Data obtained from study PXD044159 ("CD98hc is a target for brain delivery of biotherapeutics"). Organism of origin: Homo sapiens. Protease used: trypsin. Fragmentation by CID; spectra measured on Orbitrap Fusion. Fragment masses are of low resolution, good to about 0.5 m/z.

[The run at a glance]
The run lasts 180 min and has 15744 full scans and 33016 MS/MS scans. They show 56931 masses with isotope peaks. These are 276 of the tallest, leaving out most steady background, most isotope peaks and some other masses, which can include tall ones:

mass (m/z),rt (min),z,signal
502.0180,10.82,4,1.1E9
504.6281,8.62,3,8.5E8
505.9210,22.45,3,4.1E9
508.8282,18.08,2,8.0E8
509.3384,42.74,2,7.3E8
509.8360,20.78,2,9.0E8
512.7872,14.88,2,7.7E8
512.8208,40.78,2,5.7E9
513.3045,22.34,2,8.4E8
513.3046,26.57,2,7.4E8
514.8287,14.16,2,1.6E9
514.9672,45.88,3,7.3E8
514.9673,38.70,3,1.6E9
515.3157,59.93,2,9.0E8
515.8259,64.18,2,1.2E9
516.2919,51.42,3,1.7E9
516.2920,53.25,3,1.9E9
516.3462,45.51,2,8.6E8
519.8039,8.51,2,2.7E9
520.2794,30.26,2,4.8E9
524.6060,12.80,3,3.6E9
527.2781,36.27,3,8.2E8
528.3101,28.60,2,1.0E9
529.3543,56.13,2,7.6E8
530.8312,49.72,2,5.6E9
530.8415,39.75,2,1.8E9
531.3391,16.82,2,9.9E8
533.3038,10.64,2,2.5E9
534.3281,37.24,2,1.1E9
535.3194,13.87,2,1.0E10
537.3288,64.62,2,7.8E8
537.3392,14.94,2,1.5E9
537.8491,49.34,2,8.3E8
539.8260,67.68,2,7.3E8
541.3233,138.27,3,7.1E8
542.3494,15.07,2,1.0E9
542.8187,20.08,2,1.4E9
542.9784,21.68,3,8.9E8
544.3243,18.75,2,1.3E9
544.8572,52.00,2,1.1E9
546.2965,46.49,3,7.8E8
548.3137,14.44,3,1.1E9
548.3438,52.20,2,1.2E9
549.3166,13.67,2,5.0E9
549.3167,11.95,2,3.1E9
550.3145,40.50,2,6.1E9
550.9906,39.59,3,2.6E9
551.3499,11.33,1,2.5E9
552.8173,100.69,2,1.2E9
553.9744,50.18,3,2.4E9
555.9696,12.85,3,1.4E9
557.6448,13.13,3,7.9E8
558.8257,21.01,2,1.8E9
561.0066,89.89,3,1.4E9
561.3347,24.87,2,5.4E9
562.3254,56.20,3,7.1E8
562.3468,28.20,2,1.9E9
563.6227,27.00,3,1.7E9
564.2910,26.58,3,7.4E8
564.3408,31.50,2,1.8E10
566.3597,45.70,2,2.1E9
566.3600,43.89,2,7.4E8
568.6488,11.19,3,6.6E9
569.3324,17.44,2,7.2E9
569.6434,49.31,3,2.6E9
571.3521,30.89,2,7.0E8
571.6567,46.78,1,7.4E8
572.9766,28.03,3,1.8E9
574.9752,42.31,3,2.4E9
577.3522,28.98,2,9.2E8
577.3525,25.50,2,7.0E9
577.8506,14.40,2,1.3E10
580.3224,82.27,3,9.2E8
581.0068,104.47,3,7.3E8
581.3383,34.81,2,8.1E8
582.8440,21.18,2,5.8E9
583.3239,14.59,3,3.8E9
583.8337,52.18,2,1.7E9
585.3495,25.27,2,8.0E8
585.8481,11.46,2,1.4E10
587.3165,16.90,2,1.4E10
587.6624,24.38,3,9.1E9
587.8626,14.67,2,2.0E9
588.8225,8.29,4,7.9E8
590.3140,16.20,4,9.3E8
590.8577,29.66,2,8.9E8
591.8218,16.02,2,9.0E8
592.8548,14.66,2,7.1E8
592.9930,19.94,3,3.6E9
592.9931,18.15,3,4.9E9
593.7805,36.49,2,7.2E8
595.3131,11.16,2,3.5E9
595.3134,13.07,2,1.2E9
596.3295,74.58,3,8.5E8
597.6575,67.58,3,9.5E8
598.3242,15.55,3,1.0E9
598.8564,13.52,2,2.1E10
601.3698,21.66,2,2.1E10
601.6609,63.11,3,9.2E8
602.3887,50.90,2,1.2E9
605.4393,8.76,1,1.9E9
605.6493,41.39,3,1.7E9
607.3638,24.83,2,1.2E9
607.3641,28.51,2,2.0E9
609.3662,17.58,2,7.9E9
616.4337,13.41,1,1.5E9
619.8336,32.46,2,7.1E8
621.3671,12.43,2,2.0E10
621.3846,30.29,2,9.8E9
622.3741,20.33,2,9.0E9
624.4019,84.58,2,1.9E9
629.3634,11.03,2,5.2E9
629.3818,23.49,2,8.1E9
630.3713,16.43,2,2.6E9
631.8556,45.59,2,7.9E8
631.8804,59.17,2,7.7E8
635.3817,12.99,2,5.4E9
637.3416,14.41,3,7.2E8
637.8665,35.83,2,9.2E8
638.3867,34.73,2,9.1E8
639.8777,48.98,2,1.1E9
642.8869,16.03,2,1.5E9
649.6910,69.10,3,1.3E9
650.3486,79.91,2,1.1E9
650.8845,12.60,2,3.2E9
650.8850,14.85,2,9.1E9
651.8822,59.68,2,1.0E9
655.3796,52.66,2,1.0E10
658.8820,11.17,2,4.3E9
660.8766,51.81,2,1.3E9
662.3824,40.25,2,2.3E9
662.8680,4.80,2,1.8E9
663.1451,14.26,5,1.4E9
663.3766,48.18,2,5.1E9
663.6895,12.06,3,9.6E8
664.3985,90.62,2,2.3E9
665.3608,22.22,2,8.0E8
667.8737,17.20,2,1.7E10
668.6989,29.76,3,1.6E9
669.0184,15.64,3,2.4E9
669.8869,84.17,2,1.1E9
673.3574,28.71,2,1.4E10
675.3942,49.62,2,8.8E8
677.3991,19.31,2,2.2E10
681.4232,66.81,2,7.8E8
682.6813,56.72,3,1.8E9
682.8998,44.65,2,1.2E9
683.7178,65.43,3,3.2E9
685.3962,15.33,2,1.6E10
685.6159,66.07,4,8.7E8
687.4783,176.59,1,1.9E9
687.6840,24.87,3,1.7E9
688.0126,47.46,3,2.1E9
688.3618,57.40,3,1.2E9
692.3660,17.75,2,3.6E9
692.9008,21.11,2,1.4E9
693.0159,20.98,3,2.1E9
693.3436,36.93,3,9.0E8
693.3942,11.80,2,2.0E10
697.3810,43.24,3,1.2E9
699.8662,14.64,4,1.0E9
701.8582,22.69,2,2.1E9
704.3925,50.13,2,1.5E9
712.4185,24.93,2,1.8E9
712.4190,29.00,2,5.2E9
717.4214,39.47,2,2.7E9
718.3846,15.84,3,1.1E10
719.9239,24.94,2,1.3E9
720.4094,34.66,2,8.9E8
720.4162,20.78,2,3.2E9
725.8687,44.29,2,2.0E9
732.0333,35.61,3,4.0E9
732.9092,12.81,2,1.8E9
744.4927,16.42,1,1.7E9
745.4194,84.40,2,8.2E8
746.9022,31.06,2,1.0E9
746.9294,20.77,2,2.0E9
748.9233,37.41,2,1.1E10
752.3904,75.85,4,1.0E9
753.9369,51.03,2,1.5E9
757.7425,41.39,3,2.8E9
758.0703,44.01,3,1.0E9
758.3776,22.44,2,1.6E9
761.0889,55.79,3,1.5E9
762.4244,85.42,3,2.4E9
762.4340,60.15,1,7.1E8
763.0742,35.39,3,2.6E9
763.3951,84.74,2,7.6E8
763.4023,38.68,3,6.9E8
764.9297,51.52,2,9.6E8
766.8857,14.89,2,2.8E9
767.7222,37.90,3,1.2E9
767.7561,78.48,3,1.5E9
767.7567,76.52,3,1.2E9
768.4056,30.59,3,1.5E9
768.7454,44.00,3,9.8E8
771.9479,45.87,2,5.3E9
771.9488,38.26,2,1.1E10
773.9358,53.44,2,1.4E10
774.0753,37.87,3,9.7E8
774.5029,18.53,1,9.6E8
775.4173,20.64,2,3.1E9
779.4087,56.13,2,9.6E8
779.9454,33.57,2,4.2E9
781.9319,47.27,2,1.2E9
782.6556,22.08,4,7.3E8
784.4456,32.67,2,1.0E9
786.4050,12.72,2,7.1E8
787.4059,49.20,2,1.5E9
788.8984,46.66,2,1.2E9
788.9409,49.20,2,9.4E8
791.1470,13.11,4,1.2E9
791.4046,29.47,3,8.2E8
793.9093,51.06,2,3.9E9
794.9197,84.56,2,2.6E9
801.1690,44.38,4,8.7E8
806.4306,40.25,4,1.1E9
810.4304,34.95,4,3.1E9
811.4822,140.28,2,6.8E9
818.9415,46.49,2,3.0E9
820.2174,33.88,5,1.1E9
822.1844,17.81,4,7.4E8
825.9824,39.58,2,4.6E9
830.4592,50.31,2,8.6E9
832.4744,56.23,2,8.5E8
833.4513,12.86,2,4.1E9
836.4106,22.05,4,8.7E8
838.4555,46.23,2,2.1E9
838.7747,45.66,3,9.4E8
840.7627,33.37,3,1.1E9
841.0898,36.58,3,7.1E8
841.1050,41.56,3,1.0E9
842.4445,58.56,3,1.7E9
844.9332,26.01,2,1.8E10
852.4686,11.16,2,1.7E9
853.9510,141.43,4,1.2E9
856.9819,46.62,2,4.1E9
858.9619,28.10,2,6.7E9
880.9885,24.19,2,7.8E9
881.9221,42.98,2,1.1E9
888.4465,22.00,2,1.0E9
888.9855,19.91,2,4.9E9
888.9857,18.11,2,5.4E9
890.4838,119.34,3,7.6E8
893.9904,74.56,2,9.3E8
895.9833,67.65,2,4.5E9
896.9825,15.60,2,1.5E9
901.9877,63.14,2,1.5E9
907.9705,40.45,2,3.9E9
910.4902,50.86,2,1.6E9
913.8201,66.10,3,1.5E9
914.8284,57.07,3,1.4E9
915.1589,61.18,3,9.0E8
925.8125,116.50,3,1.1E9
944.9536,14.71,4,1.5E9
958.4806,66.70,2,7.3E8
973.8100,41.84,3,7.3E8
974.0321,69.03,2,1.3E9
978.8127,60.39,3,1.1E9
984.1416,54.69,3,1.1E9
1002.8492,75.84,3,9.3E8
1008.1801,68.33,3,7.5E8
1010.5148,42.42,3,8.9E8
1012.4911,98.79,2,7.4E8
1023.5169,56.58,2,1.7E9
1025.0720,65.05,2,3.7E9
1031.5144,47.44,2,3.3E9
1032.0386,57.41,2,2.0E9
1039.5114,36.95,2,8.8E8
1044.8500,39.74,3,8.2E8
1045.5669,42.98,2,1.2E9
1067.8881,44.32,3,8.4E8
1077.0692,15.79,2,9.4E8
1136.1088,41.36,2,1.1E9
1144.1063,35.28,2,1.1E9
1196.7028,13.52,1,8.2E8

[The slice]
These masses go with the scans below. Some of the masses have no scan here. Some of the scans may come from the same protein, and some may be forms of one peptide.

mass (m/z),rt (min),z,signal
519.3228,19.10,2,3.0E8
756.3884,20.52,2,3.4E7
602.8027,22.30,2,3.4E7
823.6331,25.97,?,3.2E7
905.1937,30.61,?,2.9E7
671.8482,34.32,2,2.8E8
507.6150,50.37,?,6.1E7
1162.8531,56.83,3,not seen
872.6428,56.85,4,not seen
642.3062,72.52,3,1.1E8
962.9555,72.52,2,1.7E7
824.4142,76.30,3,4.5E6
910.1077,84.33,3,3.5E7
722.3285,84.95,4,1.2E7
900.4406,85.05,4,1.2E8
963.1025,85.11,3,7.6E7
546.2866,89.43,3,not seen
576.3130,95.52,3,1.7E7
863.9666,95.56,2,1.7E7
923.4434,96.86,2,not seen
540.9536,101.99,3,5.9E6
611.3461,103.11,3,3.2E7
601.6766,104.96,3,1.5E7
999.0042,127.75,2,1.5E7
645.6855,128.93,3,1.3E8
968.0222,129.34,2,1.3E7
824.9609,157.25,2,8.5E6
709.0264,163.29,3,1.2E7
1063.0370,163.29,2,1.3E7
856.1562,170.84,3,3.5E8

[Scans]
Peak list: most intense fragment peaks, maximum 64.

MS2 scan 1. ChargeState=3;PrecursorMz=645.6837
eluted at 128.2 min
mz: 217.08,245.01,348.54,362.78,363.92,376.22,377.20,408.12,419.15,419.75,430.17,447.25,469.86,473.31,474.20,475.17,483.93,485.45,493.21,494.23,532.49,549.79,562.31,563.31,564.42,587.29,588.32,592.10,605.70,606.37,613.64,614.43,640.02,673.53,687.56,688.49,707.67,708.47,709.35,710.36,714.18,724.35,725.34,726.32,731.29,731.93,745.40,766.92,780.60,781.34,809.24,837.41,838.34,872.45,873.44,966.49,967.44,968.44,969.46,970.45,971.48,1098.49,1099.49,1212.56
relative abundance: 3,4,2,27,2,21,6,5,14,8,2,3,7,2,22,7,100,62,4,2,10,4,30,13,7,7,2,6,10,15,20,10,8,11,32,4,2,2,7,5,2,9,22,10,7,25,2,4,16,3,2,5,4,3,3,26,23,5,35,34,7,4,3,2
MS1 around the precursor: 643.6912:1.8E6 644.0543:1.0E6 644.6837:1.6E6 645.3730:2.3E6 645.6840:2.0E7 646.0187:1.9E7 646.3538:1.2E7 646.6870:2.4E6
Proposed peptide: (tmt)-EDLHLEPFYWK(tmt)
Probability: 99%
Protein: Laminin subunit alpha-2 (LAMA2, P24043)
Ion assignments: 483.93 = b6 2+ | 485.45 = y5 2+ | 969.46 = y5 | 687.56 = b9 2+ | 562.31 = y2 | 362.78 = b4 2+ | 966.49 = b6 | 474.20 = b2 | 725.34 = y3 | 376.22 = y1 | 780.60 = b10 2+ | 419.15 = b5 2+ | 563.31 = y2 isotope | 605.70 = b8 2+ | 532.49 = b7 2+ | 726.32 = y3 isotope | 724.35 = b4 | 731.29 = y9 2+ | 587.29 = b3 | 475.17 = b2 isotope | 377.20 = y1 isotope | 837.41 = b5 | 549.79 = y6 2+ | 1098.49 = y6 | 1099.49 = y6 isotope | 872.45 = y4 | 588.32 = b3 isotope

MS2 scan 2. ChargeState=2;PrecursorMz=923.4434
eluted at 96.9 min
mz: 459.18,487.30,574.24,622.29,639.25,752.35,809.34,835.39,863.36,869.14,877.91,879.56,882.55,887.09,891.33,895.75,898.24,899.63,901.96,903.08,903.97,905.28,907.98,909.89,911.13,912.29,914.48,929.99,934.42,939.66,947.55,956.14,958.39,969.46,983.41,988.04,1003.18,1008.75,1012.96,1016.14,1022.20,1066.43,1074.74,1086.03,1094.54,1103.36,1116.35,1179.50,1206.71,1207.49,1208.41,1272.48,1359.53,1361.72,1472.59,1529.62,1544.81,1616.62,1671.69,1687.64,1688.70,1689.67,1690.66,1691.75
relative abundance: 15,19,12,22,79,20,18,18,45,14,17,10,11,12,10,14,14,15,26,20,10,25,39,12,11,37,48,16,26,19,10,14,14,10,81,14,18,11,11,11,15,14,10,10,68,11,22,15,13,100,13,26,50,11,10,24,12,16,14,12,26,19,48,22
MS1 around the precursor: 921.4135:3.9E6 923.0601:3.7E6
Proposed peptide: (tmt)-SGLSC(cam)EAC(cam)LPGFYR
Probability: 99%
Protein: Laminin subunit alpha-2 (LAMA2, P24043)
Ion assignments: 1207.49 = b9 | 983.41 = y8 | 639.25 = y5 | 1094.54 = b8 | 1359.53 = y11 | 914.48 = precursor-H2O 2+ | 863.36 = b6 | 912.29 = y7 | 1272.48 = y10 | 934.42 = b7 | 1529.62 = y13 | 622.29 = y5-NH3 | 752.35 = y6 | 487.30 = b3 | 835.39 = a6 | 459.18 = a3 | 1179.50 = a9 | 1066.43 = a8 | 1671.69 = b13 | 1208.41 = b9 isotope | 574.24 = b4 | 1361.72 = b11 | 1472.59 = y12

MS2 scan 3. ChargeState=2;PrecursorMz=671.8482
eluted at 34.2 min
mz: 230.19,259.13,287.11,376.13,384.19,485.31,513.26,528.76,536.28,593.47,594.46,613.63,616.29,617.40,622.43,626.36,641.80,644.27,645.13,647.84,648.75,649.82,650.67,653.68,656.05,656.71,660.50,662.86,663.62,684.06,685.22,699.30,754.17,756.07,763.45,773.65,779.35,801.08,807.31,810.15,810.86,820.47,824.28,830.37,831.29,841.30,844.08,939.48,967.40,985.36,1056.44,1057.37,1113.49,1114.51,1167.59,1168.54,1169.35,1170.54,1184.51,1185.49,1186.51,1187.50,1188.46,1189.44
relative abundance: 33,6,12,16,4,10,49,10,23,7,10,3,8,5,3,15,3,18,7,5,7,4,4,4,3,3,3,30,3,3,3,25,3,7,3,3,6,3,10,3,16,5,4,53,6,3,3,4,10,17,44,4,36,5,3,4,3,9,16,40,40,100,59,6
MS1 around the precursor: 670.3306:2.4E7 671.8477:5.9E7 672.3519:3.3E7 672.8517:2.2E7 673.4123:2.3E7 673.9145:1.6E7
Proposed peptide: (tmt)-GPEMYC(cam)K(tmt)
Probability: 99%
Protein: Laminin subunit alpha-2 (LAMA2, P24043)
Ion assignments: 830.37 = y4 | 513.26 = b3 | 1056.44 = y6 | 662.86 = precursor-H2O 2+ | 699.30 = y3 | 536.28 = y2 | 644.27 = b4 | 376.13 = y1 | 626.36 = b4-H2O | 287.11 = b1 | 528.76 = y6 2+ | 807.31 = b5 | 967.40 = b6 | 485.31 = a3 | 616.29 = a4 | 645.13 = b4 isotope | 779.35 = a5 | 259.13 = a1 | 831.29 = y4 isotope | 1057.37 = y6 isotope | 384.19 = b2

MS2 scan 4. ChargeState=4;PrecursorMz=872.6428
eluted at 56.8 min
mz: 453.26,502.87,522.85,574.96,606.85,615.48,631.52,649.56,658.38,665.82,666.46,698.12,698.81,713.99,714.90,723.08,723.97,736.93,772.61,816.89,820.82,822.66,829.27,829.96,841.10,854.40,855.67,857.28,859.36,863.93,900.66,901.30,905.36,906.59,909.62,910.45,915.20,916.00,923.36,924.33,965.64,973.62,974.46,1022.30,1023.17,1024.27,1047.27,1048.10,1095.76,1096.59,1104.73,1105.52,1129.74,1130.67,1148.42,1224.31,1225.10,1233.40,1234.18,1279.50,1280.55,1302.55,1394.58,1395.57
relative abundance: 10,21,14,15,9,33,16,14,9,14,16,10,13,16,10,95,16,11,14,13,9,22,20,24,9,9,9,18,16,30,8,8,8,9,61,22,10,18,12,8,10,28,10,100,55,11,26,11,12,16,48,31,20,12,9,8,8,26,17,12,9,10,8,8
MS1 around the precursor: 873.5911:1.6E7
Proposed peptide: (tmt)-AC(cam)NC(cam)STVGSLDFQC(cam)NVNTGQC(cam)NC(cam)HPK(tmt) picked at isotope +1
Probability: 70%
Runners-up: (tmt)-AC(cam)NC(cam)STVGSLDFQC(cam)NVN(deam)TGQC(cam)NC(cam)HPK(tmt) (prob. 5%); (tmt)-AC(cam)NC(cam)STVGSLDFQC(cam)N(deam)VNTGQC(cam)NC(cam)HPK(tmt) (prob. 5%)
Protein: Laminin subunit alpha-2 (LAMA2, P24043), if the peptide is right
Ion assignments (best match): 1022.30 = b16 2+ or b7 | 723.08 = y10 2+ | 909.62 = y13 2+ | 1104.73 = y16 2+ | 615.48 = y8 2+ | 973.62 = y14 2+ | 1233.40 = y19 2+ | 1047.27 = y15 2+ | 1129.74 = b18 2+ | 522.85 = y6 2+ | 649.56 = y14 3+ | 665.82 = y9 2+ | 923.36 = b6 | 1279.50 = b10 | 736.93 = y16 3+ | 855.67 = y20 3+ | 1280.55 = b10 isotope | 1148.42 = b9-H2O | 1395.57 = b11 isotope | 1394.58 = b11 | 924.33 = b6 isotope | 905.36 = b6-H2O

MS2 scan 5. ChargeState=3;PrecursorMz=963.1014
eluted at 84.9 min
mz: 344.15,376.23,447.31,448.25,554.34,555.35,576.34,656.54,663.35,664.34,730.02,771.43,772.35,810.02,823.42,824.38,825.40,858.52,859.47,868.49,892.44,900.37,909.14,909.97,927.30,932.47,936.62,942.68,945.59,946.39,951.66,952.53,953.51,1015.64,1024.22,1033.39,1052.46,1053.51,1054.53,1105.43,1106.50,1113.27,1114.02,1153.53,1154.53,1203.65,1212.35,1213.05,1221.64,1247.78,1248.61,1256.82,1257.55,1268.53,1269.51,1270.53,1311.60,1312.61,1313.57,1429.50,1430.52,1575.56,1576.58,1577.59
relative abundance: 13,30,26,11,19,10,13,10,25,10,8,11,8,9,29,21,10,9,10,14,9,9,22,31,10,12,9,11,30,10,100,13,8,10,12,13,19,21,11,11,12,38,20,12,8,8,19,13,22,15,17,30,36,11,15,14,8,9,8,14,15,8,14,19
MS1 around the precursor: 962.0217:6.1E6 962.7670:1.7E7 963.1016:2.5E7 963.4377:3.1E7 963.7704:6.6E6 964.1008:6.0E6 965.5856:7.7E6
Proposed peptide: (tmt)-NPLGC(cam)SSC(cam)YC(cam)FGTTTQ(deam)C(cam)SEAK(tmt)
Probability: 40%
Runners-up: (tmt)-NPLGC(cam)SSC(cam)YC(cam)FGTTTQC(cam)SEAK(tmt) picked at isotope +1 (prob. 25%); (tmt)-N(deam)PLGC(cam)SSC(cam)YC(cam)FGTTTQC(cam)SEAK(tmt) (prob. 25%)
Protein: Laminin subunit alpha-2 (LAMA2, P24043)
Ion assignments (best match): 1113.27 = b17 2+ | 1256.82 = b20 2+ | 945.59 = b7 | 376.23 = y1 | 823.42 = y5 | 447.31 = y2 | 663.35 = y4 | 1053.51 = y7 | 554.34 = b3 | 344.15 = b1 | 1033.39 = b16 2+ | 576.34 = y3 | 1105.43 = b8 | 1054.53 = y7 isotope | 771.43 = b5 | 1268.53 = b9 | 664.34 = y4 isotope | 946.39 = b7 isotope | 1015.64 = y15 2+ | 1312.61 = y10 | 858.52 = b6 or b13-H2O 2+ | 1154.53 = y8 | 1313.57 = y10 isotope | 1575.56 = b11

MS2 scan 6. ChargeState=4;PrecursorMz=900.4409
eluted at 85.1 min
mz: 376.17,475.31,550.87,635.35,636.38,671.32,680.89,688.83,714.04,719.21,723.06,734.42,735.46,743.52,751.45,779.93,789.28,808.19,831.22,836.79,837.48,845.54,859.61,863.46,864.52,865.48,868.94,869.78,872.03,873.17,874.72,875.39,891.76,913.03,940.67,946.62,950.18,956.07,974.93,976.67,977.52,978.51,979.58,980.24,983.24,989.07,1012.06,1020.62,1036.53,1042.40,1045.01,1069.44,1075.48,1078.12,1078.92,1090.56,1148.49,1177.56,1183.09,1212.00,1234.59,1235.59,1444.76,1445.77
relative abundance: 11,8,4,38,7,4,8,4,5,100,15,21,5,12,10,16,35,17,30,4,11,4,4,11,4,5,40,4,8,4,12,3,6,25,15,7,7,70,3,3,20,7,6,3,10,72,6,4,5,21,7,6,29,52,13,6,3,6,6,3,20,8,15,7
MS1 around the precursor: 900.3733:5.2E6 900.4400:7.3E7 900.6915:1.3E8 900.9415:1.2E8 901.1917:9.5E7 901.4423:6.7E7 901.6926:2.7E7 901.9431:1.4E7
Proposed peptide: (tmt)-GVSPNYPRPC(cam)QPC(cam)HC(cam)DPIGSLNEVC(cam)VK(tmt)
Probability: 99%
Protein: Laminin subunit alpha-2 (LAMA2, P24043)
Ion assignments: 719.21 = b16 3+ | 989.07 = b24 3+ | 956.07 = b23 3+ | 1078.12 = b16 2+ | 635.35 = y3 | 789.28 = b18 3+ | 1075.48 = b26 3+ | 913.03 = b22 3+ | 734.42 = y4 | 1042.40 = b25 3+ | 977.52 = y6 | 1234.59 = y9 | 808.19 = b19 3+ | 940.67 = b14 2+ | 1444.76 = y11 | 723.06 = y11 2+ | 743.52 = b11 2+ | 874.72 = b21 3+ | 376.17 = y1 | 863.46 = y5 | 751.45 = b17 3+ | 872.03 = b13 2+ | 475.31 = y2 | 680.89 = b15 3+ | 1235.59 = y9 isotope | 978.51 = y6 isotope | 1445.77 = y11 isotope | 636.38 = y3 isotope | 1177.56 = y8 | 1183.09 = b18 2+ | 1090.56 = y7 | 735.46 = y4 isotope | 1020.62 = b15 2+ | 845.54 = y5-H2O | 550.87 = b8 2+ | 864.52 = y5 isotope

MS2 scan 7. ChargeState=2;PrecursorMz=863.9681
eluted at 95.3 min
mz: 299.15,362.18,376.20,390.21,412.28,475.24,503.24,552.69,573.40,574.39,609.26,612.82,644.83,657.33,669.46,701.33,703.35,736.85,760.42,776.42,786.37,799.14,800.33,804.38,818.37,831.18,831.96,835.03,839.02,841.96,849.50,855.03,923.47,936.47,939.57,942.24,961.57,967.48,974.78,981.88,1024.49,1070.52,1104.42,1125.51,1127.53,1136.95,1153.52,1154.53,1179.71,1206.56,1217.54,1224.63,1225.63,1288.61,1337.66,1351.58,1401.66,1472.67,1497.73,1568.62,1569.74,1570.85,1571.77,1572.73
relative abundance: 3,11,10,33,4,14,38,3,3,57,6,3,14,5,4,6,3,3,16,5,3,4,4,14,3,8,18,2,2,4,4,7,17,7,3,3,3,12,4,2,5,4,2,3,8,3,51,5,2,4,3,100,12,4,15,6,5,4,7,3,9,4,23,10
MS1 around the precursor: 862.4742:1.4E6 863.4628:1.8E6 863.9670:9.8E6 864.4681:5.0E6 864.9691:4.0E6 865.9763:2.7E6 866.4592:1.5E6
Proposed peptide: (tmt)-C(cam)LPGFYGEPTK(tmt)
Probability: 99%
Protein: Laminin subunit alpha-2 (LAMA2, P24043)
Ion assignments: 1224.63 = y9 | 574.39 = y3 | 1153.52 = b8 | 503.24 = b2 | 390.21 = b1 | 923.47 = y6 | 760.42 = y5 | 1337.66 = y10 | 804.38 = b5 | 475.24 = a2 | 967.48 = b6 | 1225.63 = y9 isotope | 362.18 = a1 | 376.20 = y1 | 1127.53 = y8 | 855.03 = precursor-H2O 2+ | 1351.58 = b10 | 776.42 = a5 | 657.33 = b4 | 1024.49 = b7 | 1154.53 = b8 isotope | 1206.56 = y9-H2O | 1070.52 = y7 | 669.46 = y10 2+ | 1125.51 = a8 | 703.35 = y4 | 786.37 = b5-H2O | 612.82 = y9 2+

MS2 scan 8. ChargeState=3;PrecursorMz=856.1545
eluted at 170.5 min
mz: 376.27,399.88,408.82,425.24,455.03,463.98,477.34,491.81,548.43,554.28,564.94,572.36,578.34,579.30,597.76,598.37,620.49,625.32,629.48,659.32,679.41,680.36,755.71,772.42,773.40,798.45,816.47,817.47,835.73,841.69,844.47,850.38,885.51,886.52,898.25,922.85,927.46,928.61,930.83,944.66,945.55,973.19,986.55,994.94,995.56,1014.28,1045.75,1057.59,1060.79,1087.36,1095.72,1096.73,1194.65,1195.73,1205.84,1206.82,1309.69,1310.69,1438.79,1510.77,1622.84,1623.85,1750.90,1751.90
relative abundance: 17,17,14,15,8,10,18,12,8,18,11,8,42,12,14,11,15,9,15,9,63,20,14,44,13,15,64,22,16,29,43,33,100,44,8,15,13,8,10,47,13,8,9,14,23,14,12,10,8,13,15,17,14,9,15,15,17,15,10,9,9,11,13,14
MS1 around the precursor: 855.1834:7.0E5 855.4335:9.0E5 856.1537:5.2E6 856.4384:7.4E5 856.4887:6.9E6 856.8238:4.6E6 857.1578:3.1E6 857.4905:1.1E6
Proposed peptide: (tmt)-AEQTILPLVDEALQHTTTK(tmt)
Probability: 99%
Protein: Laminin subunit alpha-2 (LAMA2, P24043)
Ion assignments: 885.51 = b6 | 816.47 = y5 | 679.41 = y4 | 944.66 = b15 2+ or y6 | 772.42 = b5 | 886.52 = b6 isotope | 578.34 = y3 | 850.38 = precursor-H2O 3+ | 841.69 = y13 2+ | 817.47 = y5 isotope | 680.36 = y4 isotope | 477.34 = y2 | 376.27 = y1 | 1309.69 = b10 | 1310.69 = b10 isotope | 620.49 = y9-H2O 2+ | 1095.72 = b8 | 798.45 = y5-H2O | 629.48 = y9 2+ | 1751.90 = b14 isotope | 1194.65 = b9 | 597.76 = b9 2+ | 408.82 = y5 2+ | 994.94 = b16 2+ | 755.71 = b12 2+ | 773.40 = b5 isotope | 927.46 = y6-NH3 | 1750.90 = b14 | 579.30 = y3 isotope | 1045.75 = b17 2+ | 564.94 = y8 2+ | 1623.85 = b13 isotope | 1057.59 = y7 | 1438.79 = b11 | 1622.84 = b13 | 1195.73 = b9 isotope | 659.32 = b4 | 548.43 = b8 2+ | 928.61 = y6-NH3 isotope | 898.25 = y14 2+

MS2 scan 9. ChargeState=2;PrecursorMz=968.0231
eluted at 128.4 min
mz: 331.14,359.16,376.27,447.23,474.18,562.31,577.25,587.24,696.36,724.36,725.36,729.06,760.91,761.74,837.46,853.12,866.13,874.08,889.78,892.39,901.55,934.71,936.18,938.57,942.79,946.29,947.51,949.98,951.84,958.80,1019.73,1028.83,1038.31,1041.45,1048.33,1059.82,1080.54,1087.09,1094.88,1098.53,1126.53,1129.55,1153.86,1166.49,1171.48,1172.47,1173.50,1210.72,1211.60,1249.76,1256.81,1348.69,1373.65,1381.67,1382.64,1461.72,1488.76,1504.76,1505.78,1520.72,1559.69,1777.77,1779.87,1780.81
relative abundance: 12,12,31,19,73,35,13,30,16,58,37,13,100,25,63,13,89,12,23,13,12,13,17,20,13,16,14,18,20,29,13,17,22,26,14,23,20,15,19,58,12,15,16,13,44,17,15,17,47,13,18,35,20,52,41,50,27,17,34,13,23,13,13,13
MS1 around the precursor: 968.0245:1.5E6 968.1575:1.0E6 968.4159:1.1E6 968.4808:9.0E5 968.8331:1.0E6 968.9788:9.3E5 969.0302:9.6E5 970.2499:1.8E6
The same neutral mass as scan 1, at another charge and at about the same time. The peaks in common include scan 1's b2, b3, b4, b5, y1, y2 and y6.
Proposed peptide: (tmt)-EDLHLEPFYWK(tmt)
Probability: 99%
Protein: Laminin subunit alpha-2 (LAMA2, P24043)
Ion assignments: 474.18 = b2 | 837.46 = b5 | 724.36 = b4 | 1098.53 = y6 | 1461.72 = y9 | 1211.60 = y7 | 562.31 = y2 | 1348.69 = y8 | 376.27 = y1 | 587.24 = b3 | 958.80 = precursor-H2O 2+ | 1559.69 = b10 | 1373.65 = b9 | 1080.54 = y6-H2O | 1210.72 = b8 | 696.36 = a4 | 331.14 = a1 | 359.16 = b1

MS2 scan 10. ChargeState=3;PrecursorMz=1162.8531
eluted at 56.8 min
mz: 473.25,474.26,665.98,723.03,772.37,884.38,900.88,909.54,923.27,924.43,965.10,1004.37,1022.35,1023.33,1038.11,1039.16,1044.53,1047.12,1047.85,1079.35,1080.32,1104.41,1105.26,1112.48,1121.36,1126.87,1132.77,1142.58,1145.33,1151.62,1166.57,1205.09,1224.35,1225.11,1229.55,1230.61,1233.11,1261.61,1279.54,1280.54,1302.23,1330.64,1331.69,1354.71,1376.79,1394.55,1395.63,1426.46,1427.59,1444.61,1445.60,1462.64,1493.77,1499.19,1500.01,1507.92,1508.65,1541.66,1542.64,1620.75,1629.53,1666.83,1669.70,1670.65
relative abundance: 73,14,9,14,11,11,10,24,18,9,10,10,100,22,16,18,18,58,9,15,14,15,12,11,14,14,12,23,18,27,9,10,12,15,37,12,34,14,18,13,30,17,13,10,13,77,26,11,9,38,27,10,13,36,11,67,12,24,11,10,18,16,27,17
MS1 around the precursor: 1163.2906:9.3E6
Proposed peptide: (tmt)-AC(cam)NC(cam)STVGSLDFQC(cam)NVNTGQC(cam)NC(cam)HPK(tmt)
Probability: 99%
Protein: Laminin subunit alpha-2 (LAMA2, P24043)
Ion assignments: 1022.35 = b7 or b16 2+ | 1394.55 = b11 | 473.25 = y2 | 1507.92 = b24 2+ | 1047.12 = y15 2+ | 1444.61 = y10 | 1229.55 = y8 | 1233.11 = y19 2+ | 1302.23 = b21 2+ | 1445.60 = y10 isotope | 1669.70 = b13 | 1395.63 = b11 isotope | 1541.66 = b12 | 909.54 = y13 2+ | 923.27 = b6 | 1044.53 = y6 | 1279.54 = b10 | 1670.65 = b13 isotope | 1330.64 = y9 | 1104.41 = y16 2+ | 1079.35 = b8 | 1261.61 = b10-H2O | 474.26 = y2 isotope | 1376.79 = y22 2+ | 1280.54 = b10 isotope | 1331.69 = y9 isotope | 1230.61 = y8 isotope | 772.37 = y11 2+ | 884.38 = y5 | 1542.64 = b12 isotope | 1004.37 = b7-H2O | 924.43 = b6 isotope | 665.98 = y9 2+ | 1166.57 = b9

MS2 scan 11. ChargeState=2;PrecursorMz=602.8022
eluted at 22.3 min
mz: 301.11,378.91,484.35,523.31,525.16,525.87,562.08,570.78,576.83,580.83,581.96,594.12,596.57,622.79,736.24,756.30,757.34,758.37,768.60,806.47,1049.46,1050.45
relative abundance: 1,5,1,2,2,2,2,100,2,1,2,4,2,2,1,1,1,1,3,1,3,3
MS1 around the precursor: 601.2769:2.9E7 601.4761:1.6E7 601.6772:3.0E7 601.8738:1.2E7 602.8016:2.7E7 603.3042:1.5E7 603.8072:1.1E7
Proposed peptide: (tmt)-ATYGNFM(ox)R
Probability: 90%
Protein: Laminin subunit alpha-2 (LAMA2, P24043)
Ion assignments: none made

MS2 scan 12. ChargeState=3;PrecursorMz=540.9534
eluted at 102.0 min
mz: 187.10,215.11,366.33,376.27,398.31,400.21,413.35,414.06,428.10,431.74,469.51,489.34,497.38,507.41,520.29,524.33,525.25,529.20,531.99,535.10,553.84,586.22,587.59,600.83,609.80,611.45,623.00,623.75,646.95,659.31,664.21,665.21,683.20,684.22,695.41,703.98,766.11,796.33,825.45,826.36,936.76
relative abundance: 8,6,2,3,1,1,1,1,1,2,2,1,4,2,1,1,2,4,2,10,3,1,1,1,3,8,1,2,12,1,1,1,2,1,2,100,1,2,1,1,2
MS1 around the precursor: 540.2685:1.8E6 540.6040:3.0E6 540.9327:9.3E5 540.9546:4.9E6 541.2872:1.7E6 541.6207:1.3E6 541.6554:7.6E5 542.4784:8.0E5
Proposed peptide: TLNADLMMFAHK(tmt)
Probability: 99%
Protein: Laminin subunit alpha-2 (LAMA2, P24043)
Ion assignments: 703.98 = y10 2+ | 646.95 = y9 2+ | 535.10 = precursor-H2O 3+ | 611.45 = y8 2+ | 187.10 = a2 | 215.11 = b2 | 376.27 = y1 | 553.84 = y7 2+

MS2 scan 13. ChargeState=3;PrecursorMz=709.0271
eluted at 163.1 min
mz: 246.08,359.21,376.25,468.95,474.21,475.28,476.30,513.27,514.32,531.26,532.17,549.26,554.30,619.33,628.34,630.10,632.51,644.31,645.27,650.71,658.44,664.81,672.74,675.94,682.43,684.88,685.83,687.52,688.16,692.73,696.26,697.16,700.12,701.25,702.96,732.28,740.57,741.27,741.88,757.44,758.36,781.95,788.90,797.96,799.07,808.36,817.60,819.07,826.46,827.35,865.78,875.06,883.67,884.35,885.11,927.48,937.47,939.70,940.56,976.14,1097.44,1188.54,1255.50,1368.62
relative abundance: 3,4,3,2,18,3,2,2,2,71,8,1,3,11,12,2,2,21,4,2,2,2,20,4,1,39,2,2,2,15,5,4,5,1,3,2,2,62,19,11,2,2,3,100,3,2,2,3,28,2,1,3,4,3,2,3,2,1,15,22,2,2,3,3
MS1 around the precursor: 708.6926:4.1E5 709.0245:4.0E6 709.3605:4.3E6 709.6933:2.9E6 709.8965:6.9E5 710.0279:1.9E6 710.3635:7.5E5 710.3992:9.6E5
Proposed peptide: (tmt)-VFC(cam)GDEC(cam)TGLLLGDLAR
Probability: 99%
Protein: Laminin subunit alpha-2 (LAMA2, P24043)
Ion assignments: 797.96 = b12 2+ | 531.26 = y5 | 741.27 = b11 2+ | 684.88 = b10 2+ | 826.46 = b13 2+ | 976.14 = b16 2+ | 644.31 = y6 | 474.21 = y4 | 940.56 = b15 2+ | 628.34 = b9 2+ | 757.44 = y7 | 619.33 = b9-H2O 2+ or b3-NH3 | 532.17 = y5 isotope | 645.27 = y6 isotope | 675.94 = b10-H2O 2+ | 359.21 = y3 | 788.90 = b12-H2O 2+ | 246.08 = y2 | 875.06 = b14-H2O 2+ | 1368.62 = b10 | 1255.50 = b9 | 475.28 = y4 isotope | 927.48 = y9 | 476.30 = b2 | 808.36 = b5 | 758.36 = y7 isotope | 513.27 = y5-H2O | 1097.44 = b7

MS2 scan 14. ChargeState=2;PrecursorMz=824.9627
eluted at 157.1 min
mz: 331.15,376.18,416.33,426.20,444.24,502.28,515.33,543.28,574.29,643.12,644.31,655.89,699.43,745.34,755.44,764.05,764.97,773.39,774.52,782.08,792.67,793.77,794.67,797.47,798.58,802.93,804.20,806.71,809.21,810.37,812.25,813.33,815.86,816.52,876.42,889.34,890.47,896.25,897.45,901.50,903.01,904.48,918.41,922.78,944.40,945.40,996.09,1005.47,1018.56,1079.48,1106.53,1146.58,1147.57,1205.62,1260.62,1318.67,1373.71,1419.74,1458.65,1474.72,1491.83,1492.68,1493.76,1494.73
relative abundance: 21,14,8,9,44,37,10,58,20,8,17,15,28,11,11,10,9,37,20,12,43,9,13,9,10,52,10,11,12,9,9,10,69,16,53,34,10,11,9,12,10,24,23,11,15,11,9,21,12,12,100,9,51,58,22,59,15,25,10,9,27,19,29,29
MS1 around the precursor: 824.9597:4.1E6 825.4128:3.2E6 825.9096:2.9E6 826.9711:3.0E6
Proposed peptide: (tmt)-TLVTEMNELLTR
Probability: 99%
Protein: Laminin subunit alpha-2 (LAMA2, P24043)
Ion assignments: 1106.53 = y9 | 815.86 = precursor-H2O 2+ | 1318.67 = y11 | 1205.62 = y10 | 543.28 = b3 | 876.42 = y7 | 1147.57 = b8 | 444.24 = b2 | 773.39 = b5 | 502.28 = y4 | 904.48 = b6 | 1260.62 = b9 | 331.15 = b1 | 1005.47 = y8 | 774.52 = b5 isotope | 644.31 = b4 | 1373.71 = b10 | 1018.56 = b7 | 745.34 = y6 | 755.44 = b5-H2O | 515.33 = a3 | 426.20 = b2-H2O | 1474.72 = b11 | 416.33 = a2

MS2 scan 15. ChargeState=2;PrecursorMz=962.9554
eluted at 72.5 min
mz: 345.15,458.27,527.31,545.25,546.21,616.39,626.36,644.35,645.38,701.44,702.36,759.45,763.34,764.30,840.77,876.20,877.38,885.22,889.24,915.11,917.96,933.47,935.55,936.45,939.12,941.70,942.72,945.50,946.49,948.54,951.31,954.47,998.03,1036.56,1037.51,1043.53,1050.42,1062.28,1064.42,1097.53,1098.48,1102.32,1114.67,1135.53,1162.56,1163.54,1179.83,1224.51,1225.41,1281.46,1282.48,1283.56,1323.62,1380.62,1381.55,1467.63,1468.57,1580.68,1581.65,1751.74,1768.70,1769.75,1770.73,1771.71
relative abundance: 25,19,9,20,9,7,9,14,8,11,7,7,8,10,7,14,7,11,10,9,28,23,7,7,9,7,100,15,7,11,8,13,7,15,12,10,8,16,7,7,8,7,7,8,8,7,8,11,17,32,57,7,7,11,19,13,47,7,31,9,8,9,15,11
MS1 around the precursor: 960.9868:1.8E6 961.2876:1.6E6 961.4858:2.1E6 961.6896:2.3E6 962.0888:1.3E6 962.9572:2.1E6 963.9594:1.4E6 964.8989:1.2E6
Proposed peptide: (tmt)-DISVGGMC(cam)IC(cam)YGHAR
Probability: 99%
Protein: Laminin subunit alpha-2 (LAMA2, P24043)
Ion assignments: 1281.46 = y11 | 345.15 = b1 | 545.25 = b3 | 458.27 = b2 | 1036.56 = y8 | 876.20 = y7 or b14 2+ | 644.35 = b4 | 1467.63 = y13 | 1380.62 = y12 | 1224.51 = y10 | 701.44 = b5 | 527.31 = b3-H2O | 546.21 = b3 isotope | 626.36 = b4-H2O | 763.34 = y6 | 1162.56 = b9 | 645.38 = b4 isotope | 1580.68 = y14 | 616.39 = a4

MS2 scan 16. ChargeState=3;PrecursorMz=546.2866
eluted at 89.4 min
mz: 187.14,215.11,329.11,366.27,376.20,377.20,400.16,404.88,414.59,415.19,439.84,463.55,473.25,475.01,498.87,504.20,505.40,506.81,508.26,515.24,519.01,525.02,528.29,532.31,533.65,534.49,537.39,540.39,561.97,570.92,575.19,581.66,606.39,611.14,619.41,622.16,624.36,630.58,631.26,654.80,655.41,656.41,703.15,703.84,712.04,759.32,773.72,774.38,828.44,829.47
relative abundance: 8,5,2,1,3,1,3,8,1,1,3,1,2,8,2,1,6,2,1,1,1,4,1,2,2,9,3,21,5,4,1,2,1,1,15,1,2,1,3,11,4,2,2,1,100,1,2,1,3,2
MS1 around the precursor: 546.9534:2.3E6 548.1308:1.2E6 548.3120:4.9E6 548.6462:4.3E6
Against scan 12, the neutral mass is about 16.00 Da heavier. The peaks in common include scan 12's b2 and y1. Shifted by that mass, divided by the ion's charge: scan 12's y7 2+ to 561.97, y8 2+ to 619.41, y9 2+ to 654.80, y10 2+ to 712.04.
Proposed peptide: TLNADLMM(ox)FAHK(tmt)
Probability: 95%
Protein: Laminin subunit alpha-2 (LAMA2, P24043)
Ion assignments: 712.04 = y10 2+ | 540.39 = precursor-H2O 3+ | 619.41 = y8 2+ | 654.80 = y9 2+ | 187.14 = a2 | 475.01 = y10 3+ | 505.40 = y6 2+ | 215.11 = b2 | 561.97 = y7 2+ | 631.26 = b11 2+ | 376.20 = y1 | 400.16 = b4 | 439.84 = y5 2+ | 377.20 = y1 isotope

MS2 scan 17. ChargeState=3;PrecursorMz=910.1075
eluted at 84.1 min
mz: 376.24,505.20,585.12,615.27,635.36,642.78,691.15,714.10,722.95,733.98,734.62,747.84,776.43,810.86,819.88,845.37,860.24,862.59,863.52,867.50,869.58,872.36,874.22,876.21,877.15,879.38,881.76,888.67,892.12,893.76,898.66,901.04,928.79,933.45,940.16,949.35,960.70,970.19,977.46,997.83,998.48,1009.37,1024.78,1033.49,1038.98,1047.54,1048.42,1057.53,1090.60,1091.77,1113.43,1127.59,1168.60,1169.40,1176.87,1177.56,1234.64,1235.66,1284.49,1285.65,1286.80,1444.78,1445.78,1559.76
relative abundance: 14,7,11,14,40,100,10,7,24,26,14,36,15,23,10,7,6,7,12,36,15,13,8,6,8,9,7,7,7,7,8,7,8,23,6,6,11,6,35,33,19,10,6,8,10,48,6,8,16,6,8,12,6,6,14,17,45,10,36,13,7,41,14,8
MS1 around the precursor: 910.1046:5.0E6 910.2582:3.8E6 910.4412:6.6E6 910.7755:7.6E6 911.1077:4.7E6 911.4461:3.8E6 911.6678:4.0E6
Against scan 6, the neutral mass is about 870.43 Da lighter. Recurring here: that scan's y3, y5, y6, y7, y8, y9, y11 and y11 2+. Shifted by that mass, divided by the ion's charge: scan 6's b14 2+ to 505.20 (b6 2+ here), b15 2+ to 585.12 (b7 2+ here), b16 2+ to 642.78 (b8 2+ here), b18 2+ to 747.84 (b10 2+ here).
Proposed peptide: (tmt)-PC(cam)QPC(cam)HC(cam)DPIGSLNEVC(cam)VK(tmt)
Probability: 99%
Protein: Laminin subunit alpha-2 (LAMA2, P24043)
Ion assignments: 642.78 = b8 2+ | 1047.54 = b16 2+ | 1234.64 = y9 | 1444.78 = y11 | 635.36 = y3 | 747.84 = b10 2+ | 867.50 = b13-H2O 2+ | 1284.49 = b8 | 977.46 = y6 | 997.83 = b15 2+ | 722.95 = y11 2+ | 810.86 = b12-H2O 2+ | 933.45 = b14 2+ | 1177.56 = y8 | 1090.60 = y7 | 776.43 = b11 2+ | 1176.87 = b18 2+ | 615.27 = b3 | 1445.78 = y11 isotope | 376.24 = y1 | 1285.65 = b8 isotope | 872.36 = b5 | 1127.59 = b17 2+ | 863.52 = y5 | 585.12 = b7 2+ | 1009.37 = b6 | 691.15 = b9 2+ | 819.88 = b12 2+ | 1235.66 = y9 isotope | 1057.53 = y16 2+ | 1559.76 = y12 | 845.37 = y5-H2O | 505.20 = b6 2+ | 1091.77 = y7 isotope

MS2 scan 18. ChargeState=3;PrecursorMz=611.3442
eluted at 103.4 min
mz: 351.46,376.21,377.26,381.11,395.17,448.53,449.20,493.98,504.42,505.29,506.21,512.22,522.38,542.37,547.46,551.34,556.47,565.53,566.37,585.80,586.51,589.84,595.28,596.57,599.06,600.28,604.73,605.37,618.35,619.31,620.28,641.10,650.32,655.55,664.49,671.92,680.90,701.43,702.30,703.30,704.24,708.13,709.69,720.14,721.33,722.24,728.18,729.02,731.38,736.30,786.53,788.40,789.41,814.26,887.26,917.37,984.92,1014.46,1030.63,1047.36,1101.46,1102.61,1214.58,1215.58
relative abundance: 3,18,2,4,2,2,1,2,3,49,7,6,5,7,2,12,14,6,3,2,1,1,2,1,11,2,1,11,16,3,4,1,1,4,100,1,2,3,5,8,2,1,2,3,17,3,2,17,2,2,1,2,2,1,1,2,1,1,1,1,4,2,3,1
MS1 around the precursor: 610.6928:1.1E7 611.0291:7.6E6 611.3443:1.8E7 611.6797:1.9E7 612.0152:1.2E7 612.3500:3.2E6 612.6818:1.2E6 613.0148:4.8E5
Proposed peptide: (tmt)-GTTMTPPADLIEK(tmt)
Probability: 99%
Protein: Laminin subunit alpha-2 (LAMA2, P24043)
Ion assignments: 664.49 = b11 2+ | 505.29 = y2 | 376.21 = y1 | 729.02 = b12 2+ | 721.33 = b5 | 618.35 = y3 | 556.47 = y8 2+ | 551.34 = b9 2+ | 605.37 = precursor-H2O 3+ | 599.06 = b10-H2O 2+ | 703.30 = b5-H2O | 542.37 = b9-H2O 2+ | 506.21 = y2 isotope | 620.28 = b4 | 1101.46 = b9 | 1214.58 = b10 | 722.24 = b5 isotope | 619.31 = y3 isotope | 704.24 = b5-H2O isotope | 377.26 = y1 isotope | 1102.61 = b9 isotope | 1215.58 = b10 isotope

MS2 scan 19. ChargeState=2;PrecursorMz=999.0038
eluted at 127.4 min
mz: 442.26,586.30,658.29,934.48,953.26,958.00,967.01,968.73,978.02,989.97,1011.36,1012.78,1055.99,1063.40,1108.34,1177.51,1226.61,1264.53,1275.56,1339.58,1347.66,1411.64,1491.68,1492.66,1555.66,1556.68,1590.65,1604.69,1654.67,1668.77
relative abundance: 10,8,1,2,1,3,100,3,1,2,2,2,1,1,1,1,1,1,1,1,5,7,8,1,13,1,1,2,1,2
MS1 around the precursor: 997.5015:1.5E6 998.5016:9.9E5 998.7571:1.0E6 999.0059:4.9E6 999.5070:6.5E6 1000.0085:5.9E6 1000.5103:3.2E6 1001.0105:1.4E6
Proposed peptide: (tmt)-IQDM(ox)SGWYLTDLPGR
Probability: 99%
Protein: Laminin subunit alpha-2 (LAMA2, P24043)
Ion assignments: 1555.66 = b11 | 442.26 = y4 | 586.30 = b3 | 1411.64 = y12 | 1668.77 = b12 | 1556.68 = b11 isotope | 1339.58 = b9 | 658.29 = y6 | 1063.40 = b7

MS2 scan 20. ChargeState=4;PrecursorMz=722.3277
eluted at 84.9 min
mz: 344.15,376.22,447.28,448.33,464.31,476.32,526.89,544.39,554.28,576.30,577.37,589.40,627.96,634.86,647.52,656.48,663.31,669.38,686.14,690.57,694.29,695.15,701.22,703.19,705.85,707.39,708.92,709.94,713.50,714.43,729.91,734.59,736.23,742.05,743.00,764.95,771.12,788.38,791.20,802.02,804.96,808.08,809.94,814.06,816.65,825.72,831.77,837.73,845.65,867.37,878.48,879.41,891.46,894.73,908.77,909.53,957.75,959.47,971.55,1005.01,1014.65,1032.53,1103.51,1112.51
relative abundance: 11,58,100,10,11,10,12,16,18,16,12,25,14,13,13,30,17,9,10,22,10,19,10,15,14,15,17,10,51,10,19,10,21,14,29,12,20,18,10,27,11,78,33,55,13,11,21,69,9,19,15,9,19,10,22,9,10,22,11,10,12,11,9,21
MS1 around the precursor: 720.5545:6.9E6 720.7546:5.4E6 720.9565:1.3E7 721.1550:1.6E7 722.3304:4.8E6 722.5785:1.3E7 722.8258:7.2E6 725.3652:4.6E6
Proposed peptide: (tmt)-NPLGC(cam)SSC(cam)YC(cam)FGTTTQC(cam)SEAK(tmt)
Probability: 99%
Protein: Laminin subunit alpha-2 (LAMA2, P24043)
Ion assignments: 447.28 = y2 | 808.08 = b12-H2O 2+ | 376.22 = y1 | 809.94 = y12 2+ | 656.48 = y10 2+ | 1112.51 = b17 2+ | 729.91 = y11 2+ | 891.46 = y13 2+ | 867.37 = b13 2+ | 554.28 = b3 | 788.38 = b11 2+ | 663.31 = y4 | 576.30 = y3 | 627.96 = y9 2+ | 526.89 = y7 2+ | 344.15 = b1 | 971.55 = y14 2+ | 1032.53 = b16 2+ | 448.33 = y2 isotope

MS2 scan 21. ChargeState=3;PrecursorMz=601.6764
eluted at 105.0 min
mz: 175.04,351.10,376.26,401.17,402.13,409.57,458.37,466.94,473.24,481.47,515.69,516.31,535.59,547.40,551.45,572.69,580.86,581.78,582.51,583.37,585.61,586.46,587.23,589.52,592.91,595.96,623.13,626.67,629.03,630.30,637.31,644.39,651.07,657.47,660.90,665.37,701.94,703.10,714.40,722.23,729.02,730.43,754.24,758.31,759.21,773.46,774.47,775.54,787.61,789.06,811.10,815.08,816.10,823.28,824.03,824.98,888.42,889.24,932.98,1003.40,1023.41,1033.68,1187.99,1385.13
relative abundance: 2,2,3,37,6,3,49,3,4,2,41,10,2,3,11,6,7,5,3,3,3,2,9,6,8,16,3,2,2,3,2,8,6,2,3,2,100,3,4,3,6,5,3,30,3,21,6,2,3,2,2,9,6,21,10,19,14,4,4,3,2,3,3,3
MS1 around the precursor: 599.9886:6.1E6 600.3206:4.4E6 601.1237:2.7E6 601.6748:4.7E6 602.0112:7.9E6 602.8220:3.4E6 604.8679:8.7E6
Proposed peptide: (tmt)-NK(tmt)VDDAWDLLR
Probability: 99%
Protein: Laminin subunit alpha-2 (LAMA2, P24043)
Ion assignments: 701.94 = b8 2+ | 458.37 = b4 2+ | 515.69 = b5 2+ | 401.17 = y3 | 758.31 = b9 2+ | 773.46 = y6 | 595.96 = precursor-H2O 3+ | 888.42 = y7 | 551.45 = b6 2+ | 516.31 = y4 | 815.08 = b10 2+ | 644.39 = b7 2+ | 402.13 = y3 isotope | 774.47 = y6 isotope | 730.43 = y10 2+ | 889.24 = y7 isotope | 1003.40 = y8 | 175.04 = y1

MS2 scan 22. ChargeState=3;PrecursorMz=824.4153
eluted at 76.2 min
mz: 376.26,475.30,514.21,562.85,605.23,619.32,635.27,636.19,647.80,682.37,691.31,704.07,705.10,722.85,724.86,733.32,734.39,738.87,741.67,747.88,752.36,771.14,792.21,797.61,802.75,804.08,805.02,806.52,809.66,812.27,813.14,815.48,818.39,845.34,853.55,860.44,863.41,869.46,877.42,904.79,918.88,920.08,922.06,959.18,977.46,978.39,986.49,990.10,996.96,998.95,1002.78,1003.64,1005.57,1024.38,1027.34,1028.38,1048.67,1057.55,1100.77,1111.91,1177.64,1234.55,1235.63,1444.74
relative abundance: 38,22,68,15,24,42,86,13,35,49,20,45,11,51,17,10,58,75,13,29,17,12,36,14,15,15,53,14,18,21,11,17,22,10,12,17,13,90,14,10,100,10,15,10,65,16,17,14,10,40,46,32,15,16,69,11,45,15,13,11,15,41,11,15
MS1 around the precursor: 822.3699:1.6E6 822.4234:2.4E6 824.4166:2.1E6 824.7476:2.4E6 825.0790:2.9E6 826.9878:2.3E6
Compared with scan 17, the neutral mass is about 257.08 Da lighter. Shared peaks include scan 17's y3, y5, y6, y8, y9, y11, y11 2+ and y16 2+. Moved by the same mass, divided by the ion's charge: that scan's b6 to 752.36 (b4 here), b8 to 1027.34 (b6 here), b8 2+ to 514.21 (b6 2+ here), b9 2+ to 562.85 (b7 2+ here), b10 2+ to 619.32 (b8 2+ here).
Proposed peptide: (tmt)-QPC(cam)HC(cam)DPIGSLNEVC(cam)VK(tmt)
Probability: 99%
Protein: Laminin subunit alpha-2 (LAMA2, P24043)
Ion assignments: 918.88 = b14 2+ | 869.46 = b13 2+ | 635.27 = y3 | 738.87 = b11-H2O 2+ | 1027.34 = b6 | 514.21 = b6 2+ | 977.46 = y6 | 734.39 = y4 | 805.02 = b12 2+ | 722.85 = y11 2+ | 682.37 = b10-H2O 2+ | 1048.67 = b16 2+ | 619.32 = b8 2+ | 1234.55 = y9 | 998.95 = b15 2+ | 376.26 = y1 | 647.80 = b9 2+ | 747.88 = b11 2+ | 818.39 = precursor-H2O 3+ | 475.30 = y2 | 691.31 = b10 2+ | 860.44 = y13 2+ or b13-H2O 2+ | 752.36 = b4 | 978.39 = y6 isotope | 562.85 = b7 2+ | 1177.64 = y8 | 1057.55 = y16 2+ | 1444.74 = y11 | 990.10 = b15-H2O 2+ | 636.19 = y3 isotope | 863.41 = y5 | 1028.38 = b6 isotope | 1235.63 = y9 isotope

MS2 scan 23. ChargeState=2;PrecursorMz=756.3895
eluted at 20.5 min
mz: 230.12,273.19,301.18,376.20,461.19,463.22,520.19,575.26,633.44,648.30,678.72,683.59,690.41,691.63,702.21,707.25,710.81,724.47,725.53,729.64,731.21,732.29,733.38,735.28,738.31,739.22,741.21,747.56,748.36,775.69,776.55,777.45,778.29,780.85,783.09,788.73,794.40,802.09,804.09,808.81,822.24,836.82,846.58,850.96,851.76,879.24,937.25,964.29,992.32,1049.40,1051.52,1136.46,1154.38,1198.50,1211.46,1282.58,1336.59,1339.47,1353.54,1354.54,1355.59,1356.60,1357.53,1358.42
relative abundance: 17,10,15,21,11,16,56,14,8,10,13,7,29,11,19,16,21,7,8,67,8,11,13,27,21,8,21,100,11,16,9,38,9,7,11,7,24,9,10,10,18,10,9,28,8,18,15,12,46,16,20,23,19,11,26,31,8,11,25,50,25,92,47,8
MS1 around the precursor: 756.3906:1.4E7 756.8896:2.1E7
Proposed peptide: (tmt)-AC(cam)NC(cam)SGLGSK(tmt)
Probability: 99%
Protein: Laminin subunit alpha-2 (LAMA2, P24043)
Ion assignments: 747.56 = precursor-H2O 2+ | 520.19 = y3 | 992.32 = b7 | 777.45 = y6 | 690.41 = y5 | 735.28 = b4 | 1211.46 = y9 | 1136.46 = b9 | 376.20 = y1 | 1051.52 = y8 | 879.24 = b6 | 822.24 = b5 | 1049.40 = b8 | 707.25 = a4 | 463.22 = y2 | 301.18 = b1 | 575.26 = b3 | 461.19 = b2 | 273.19 = a1 | 778.29 = y6 isotope | 633.44 = y4

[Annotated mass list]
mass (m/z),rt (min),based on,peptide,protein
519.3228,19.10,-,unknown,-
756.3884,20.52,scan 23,(tmt)-AC(cam)NC(cam)SGLGSK(tmt),LAMA2
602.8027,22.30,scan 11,(tmt)-ATYGNFM(ox)R,LAMA2
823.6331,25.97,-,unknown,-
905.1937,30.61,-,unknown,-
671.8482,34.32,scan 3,(tmt)-GPEMYC(cam)K(tmt),LAMA2
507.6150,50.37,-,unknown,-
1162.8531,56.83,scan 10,(tmt)-AC(cam)NC(cam)STVGSLDFQC(cam)NVNTGQC(cam)NC(cam)HPK(tmt),LAMA2
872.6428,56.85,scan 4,(tmt)-AC(cam)NC(cam)STVGSLDFQC(cam)NVNTGQC(cam)NC(cam)HPK(tmt) picked at isotope +1 (uncertain),"LAMA2, if the peptide is right"
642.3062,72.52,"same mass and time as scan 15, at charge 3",(tmt)-DISVGGMC(cam)IC(cam)YGHAR,LAMA2
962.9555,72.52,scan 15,(tmt)-DISVGGMC(cam)IC(cam)YGHAR,LAMA2
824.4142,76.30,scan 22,(tmt)-QPC(cam)HC(cam)DPIGSLNEVC(cam)VK(tmt),LAMA2
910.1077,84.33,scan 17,(tmt)-PC(cam)QPC(cam)HC(cam)DPIGSLNEVC(cam)VK(tmt),LAMA2
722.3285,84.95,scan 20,(tmt)-NPLGC(cam)SSC(cam)YC(cam)FGTTTQC(cam)SEAK(tmt),LAMA2
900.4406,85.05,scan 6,(tmt)-GVSPNYPRPC(cam)QPC(cam)HC(cam)DPIGSLNEVC(cam)VK(tmt),LAMA2
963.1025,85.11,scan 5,(tmt)-NPLGC(cam)SSC(cam)YC(cam)FGTTTQ(deam)C(cam)SEAK(tmt) (modification uncertain),LAMA2
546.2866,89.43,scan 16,TLNADLMM(ox)FAHK(tmt),LAMA2
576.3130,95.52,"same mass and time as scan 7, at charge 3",(tmt)-C(cam)LPGFYGEPTK(tmt),LAMA2
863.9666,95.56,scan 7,(tmt)-C(cam)LPGFYGEPTK(tmt),LAMA2
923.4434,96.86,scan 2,(tmt)-SGLSC(cam)EAC(cam)LPGFYR,LAMA2
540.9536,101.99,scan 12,TLNADLMMFAHK(tmt),LAMA2
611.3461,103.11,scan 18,(tmt)-GTTMTPPADLIEK(tmt),LAMA2
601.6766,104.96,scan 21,(tmt)-NK(tmt)VDDAWDLLR,LAMA2
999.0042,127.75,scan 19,(tmt)-IQDM(ox)SGWYLTDLPGR,LAMA2
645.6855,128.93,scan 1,(tmt)-EDLHLEPFYWK(tmt),LAMA2
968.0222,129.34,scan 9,(tmt)-EDLHLEPFYWK(tmt),LAMA2
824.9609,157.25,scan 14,(tmt)-TLVTEMNELLTR,LAMA2
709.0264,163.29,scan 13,(tmt)-VFC(cam)GDEC(cam)TGLLLGDLAR,LAMA2
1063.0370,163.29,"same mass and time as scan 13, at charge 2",(tmt)-VFC(cam)GDEC(cam)TGLLLGDLAR,LAMA2
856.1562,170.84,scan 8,(tmt)-AEQTILPLVDEALQHTTTK(tmt),LAMA2

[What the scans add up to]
- Scans 1, 2, 3, 5, 6, 7, 8, 9, 10, 11, 12, 13, 14, 15, 16, 17, 18, 19, 20, 21, 22 and 23: 19 peptides of Laminin subunit alpha-2 (LAMA2, P24043). These scans cover residues 62-68, 250-261, 280-294, 402-428, 468-477, 537-551, 788-798, 1059-1084, 1159-1179, 1190-1208, 1226-1236, 1343-1350, 1367-1379, 1387-1400, 1572-1588, 1642-1653 and 1781-1791 of its 3122 residues. Scan 4 may belong here too.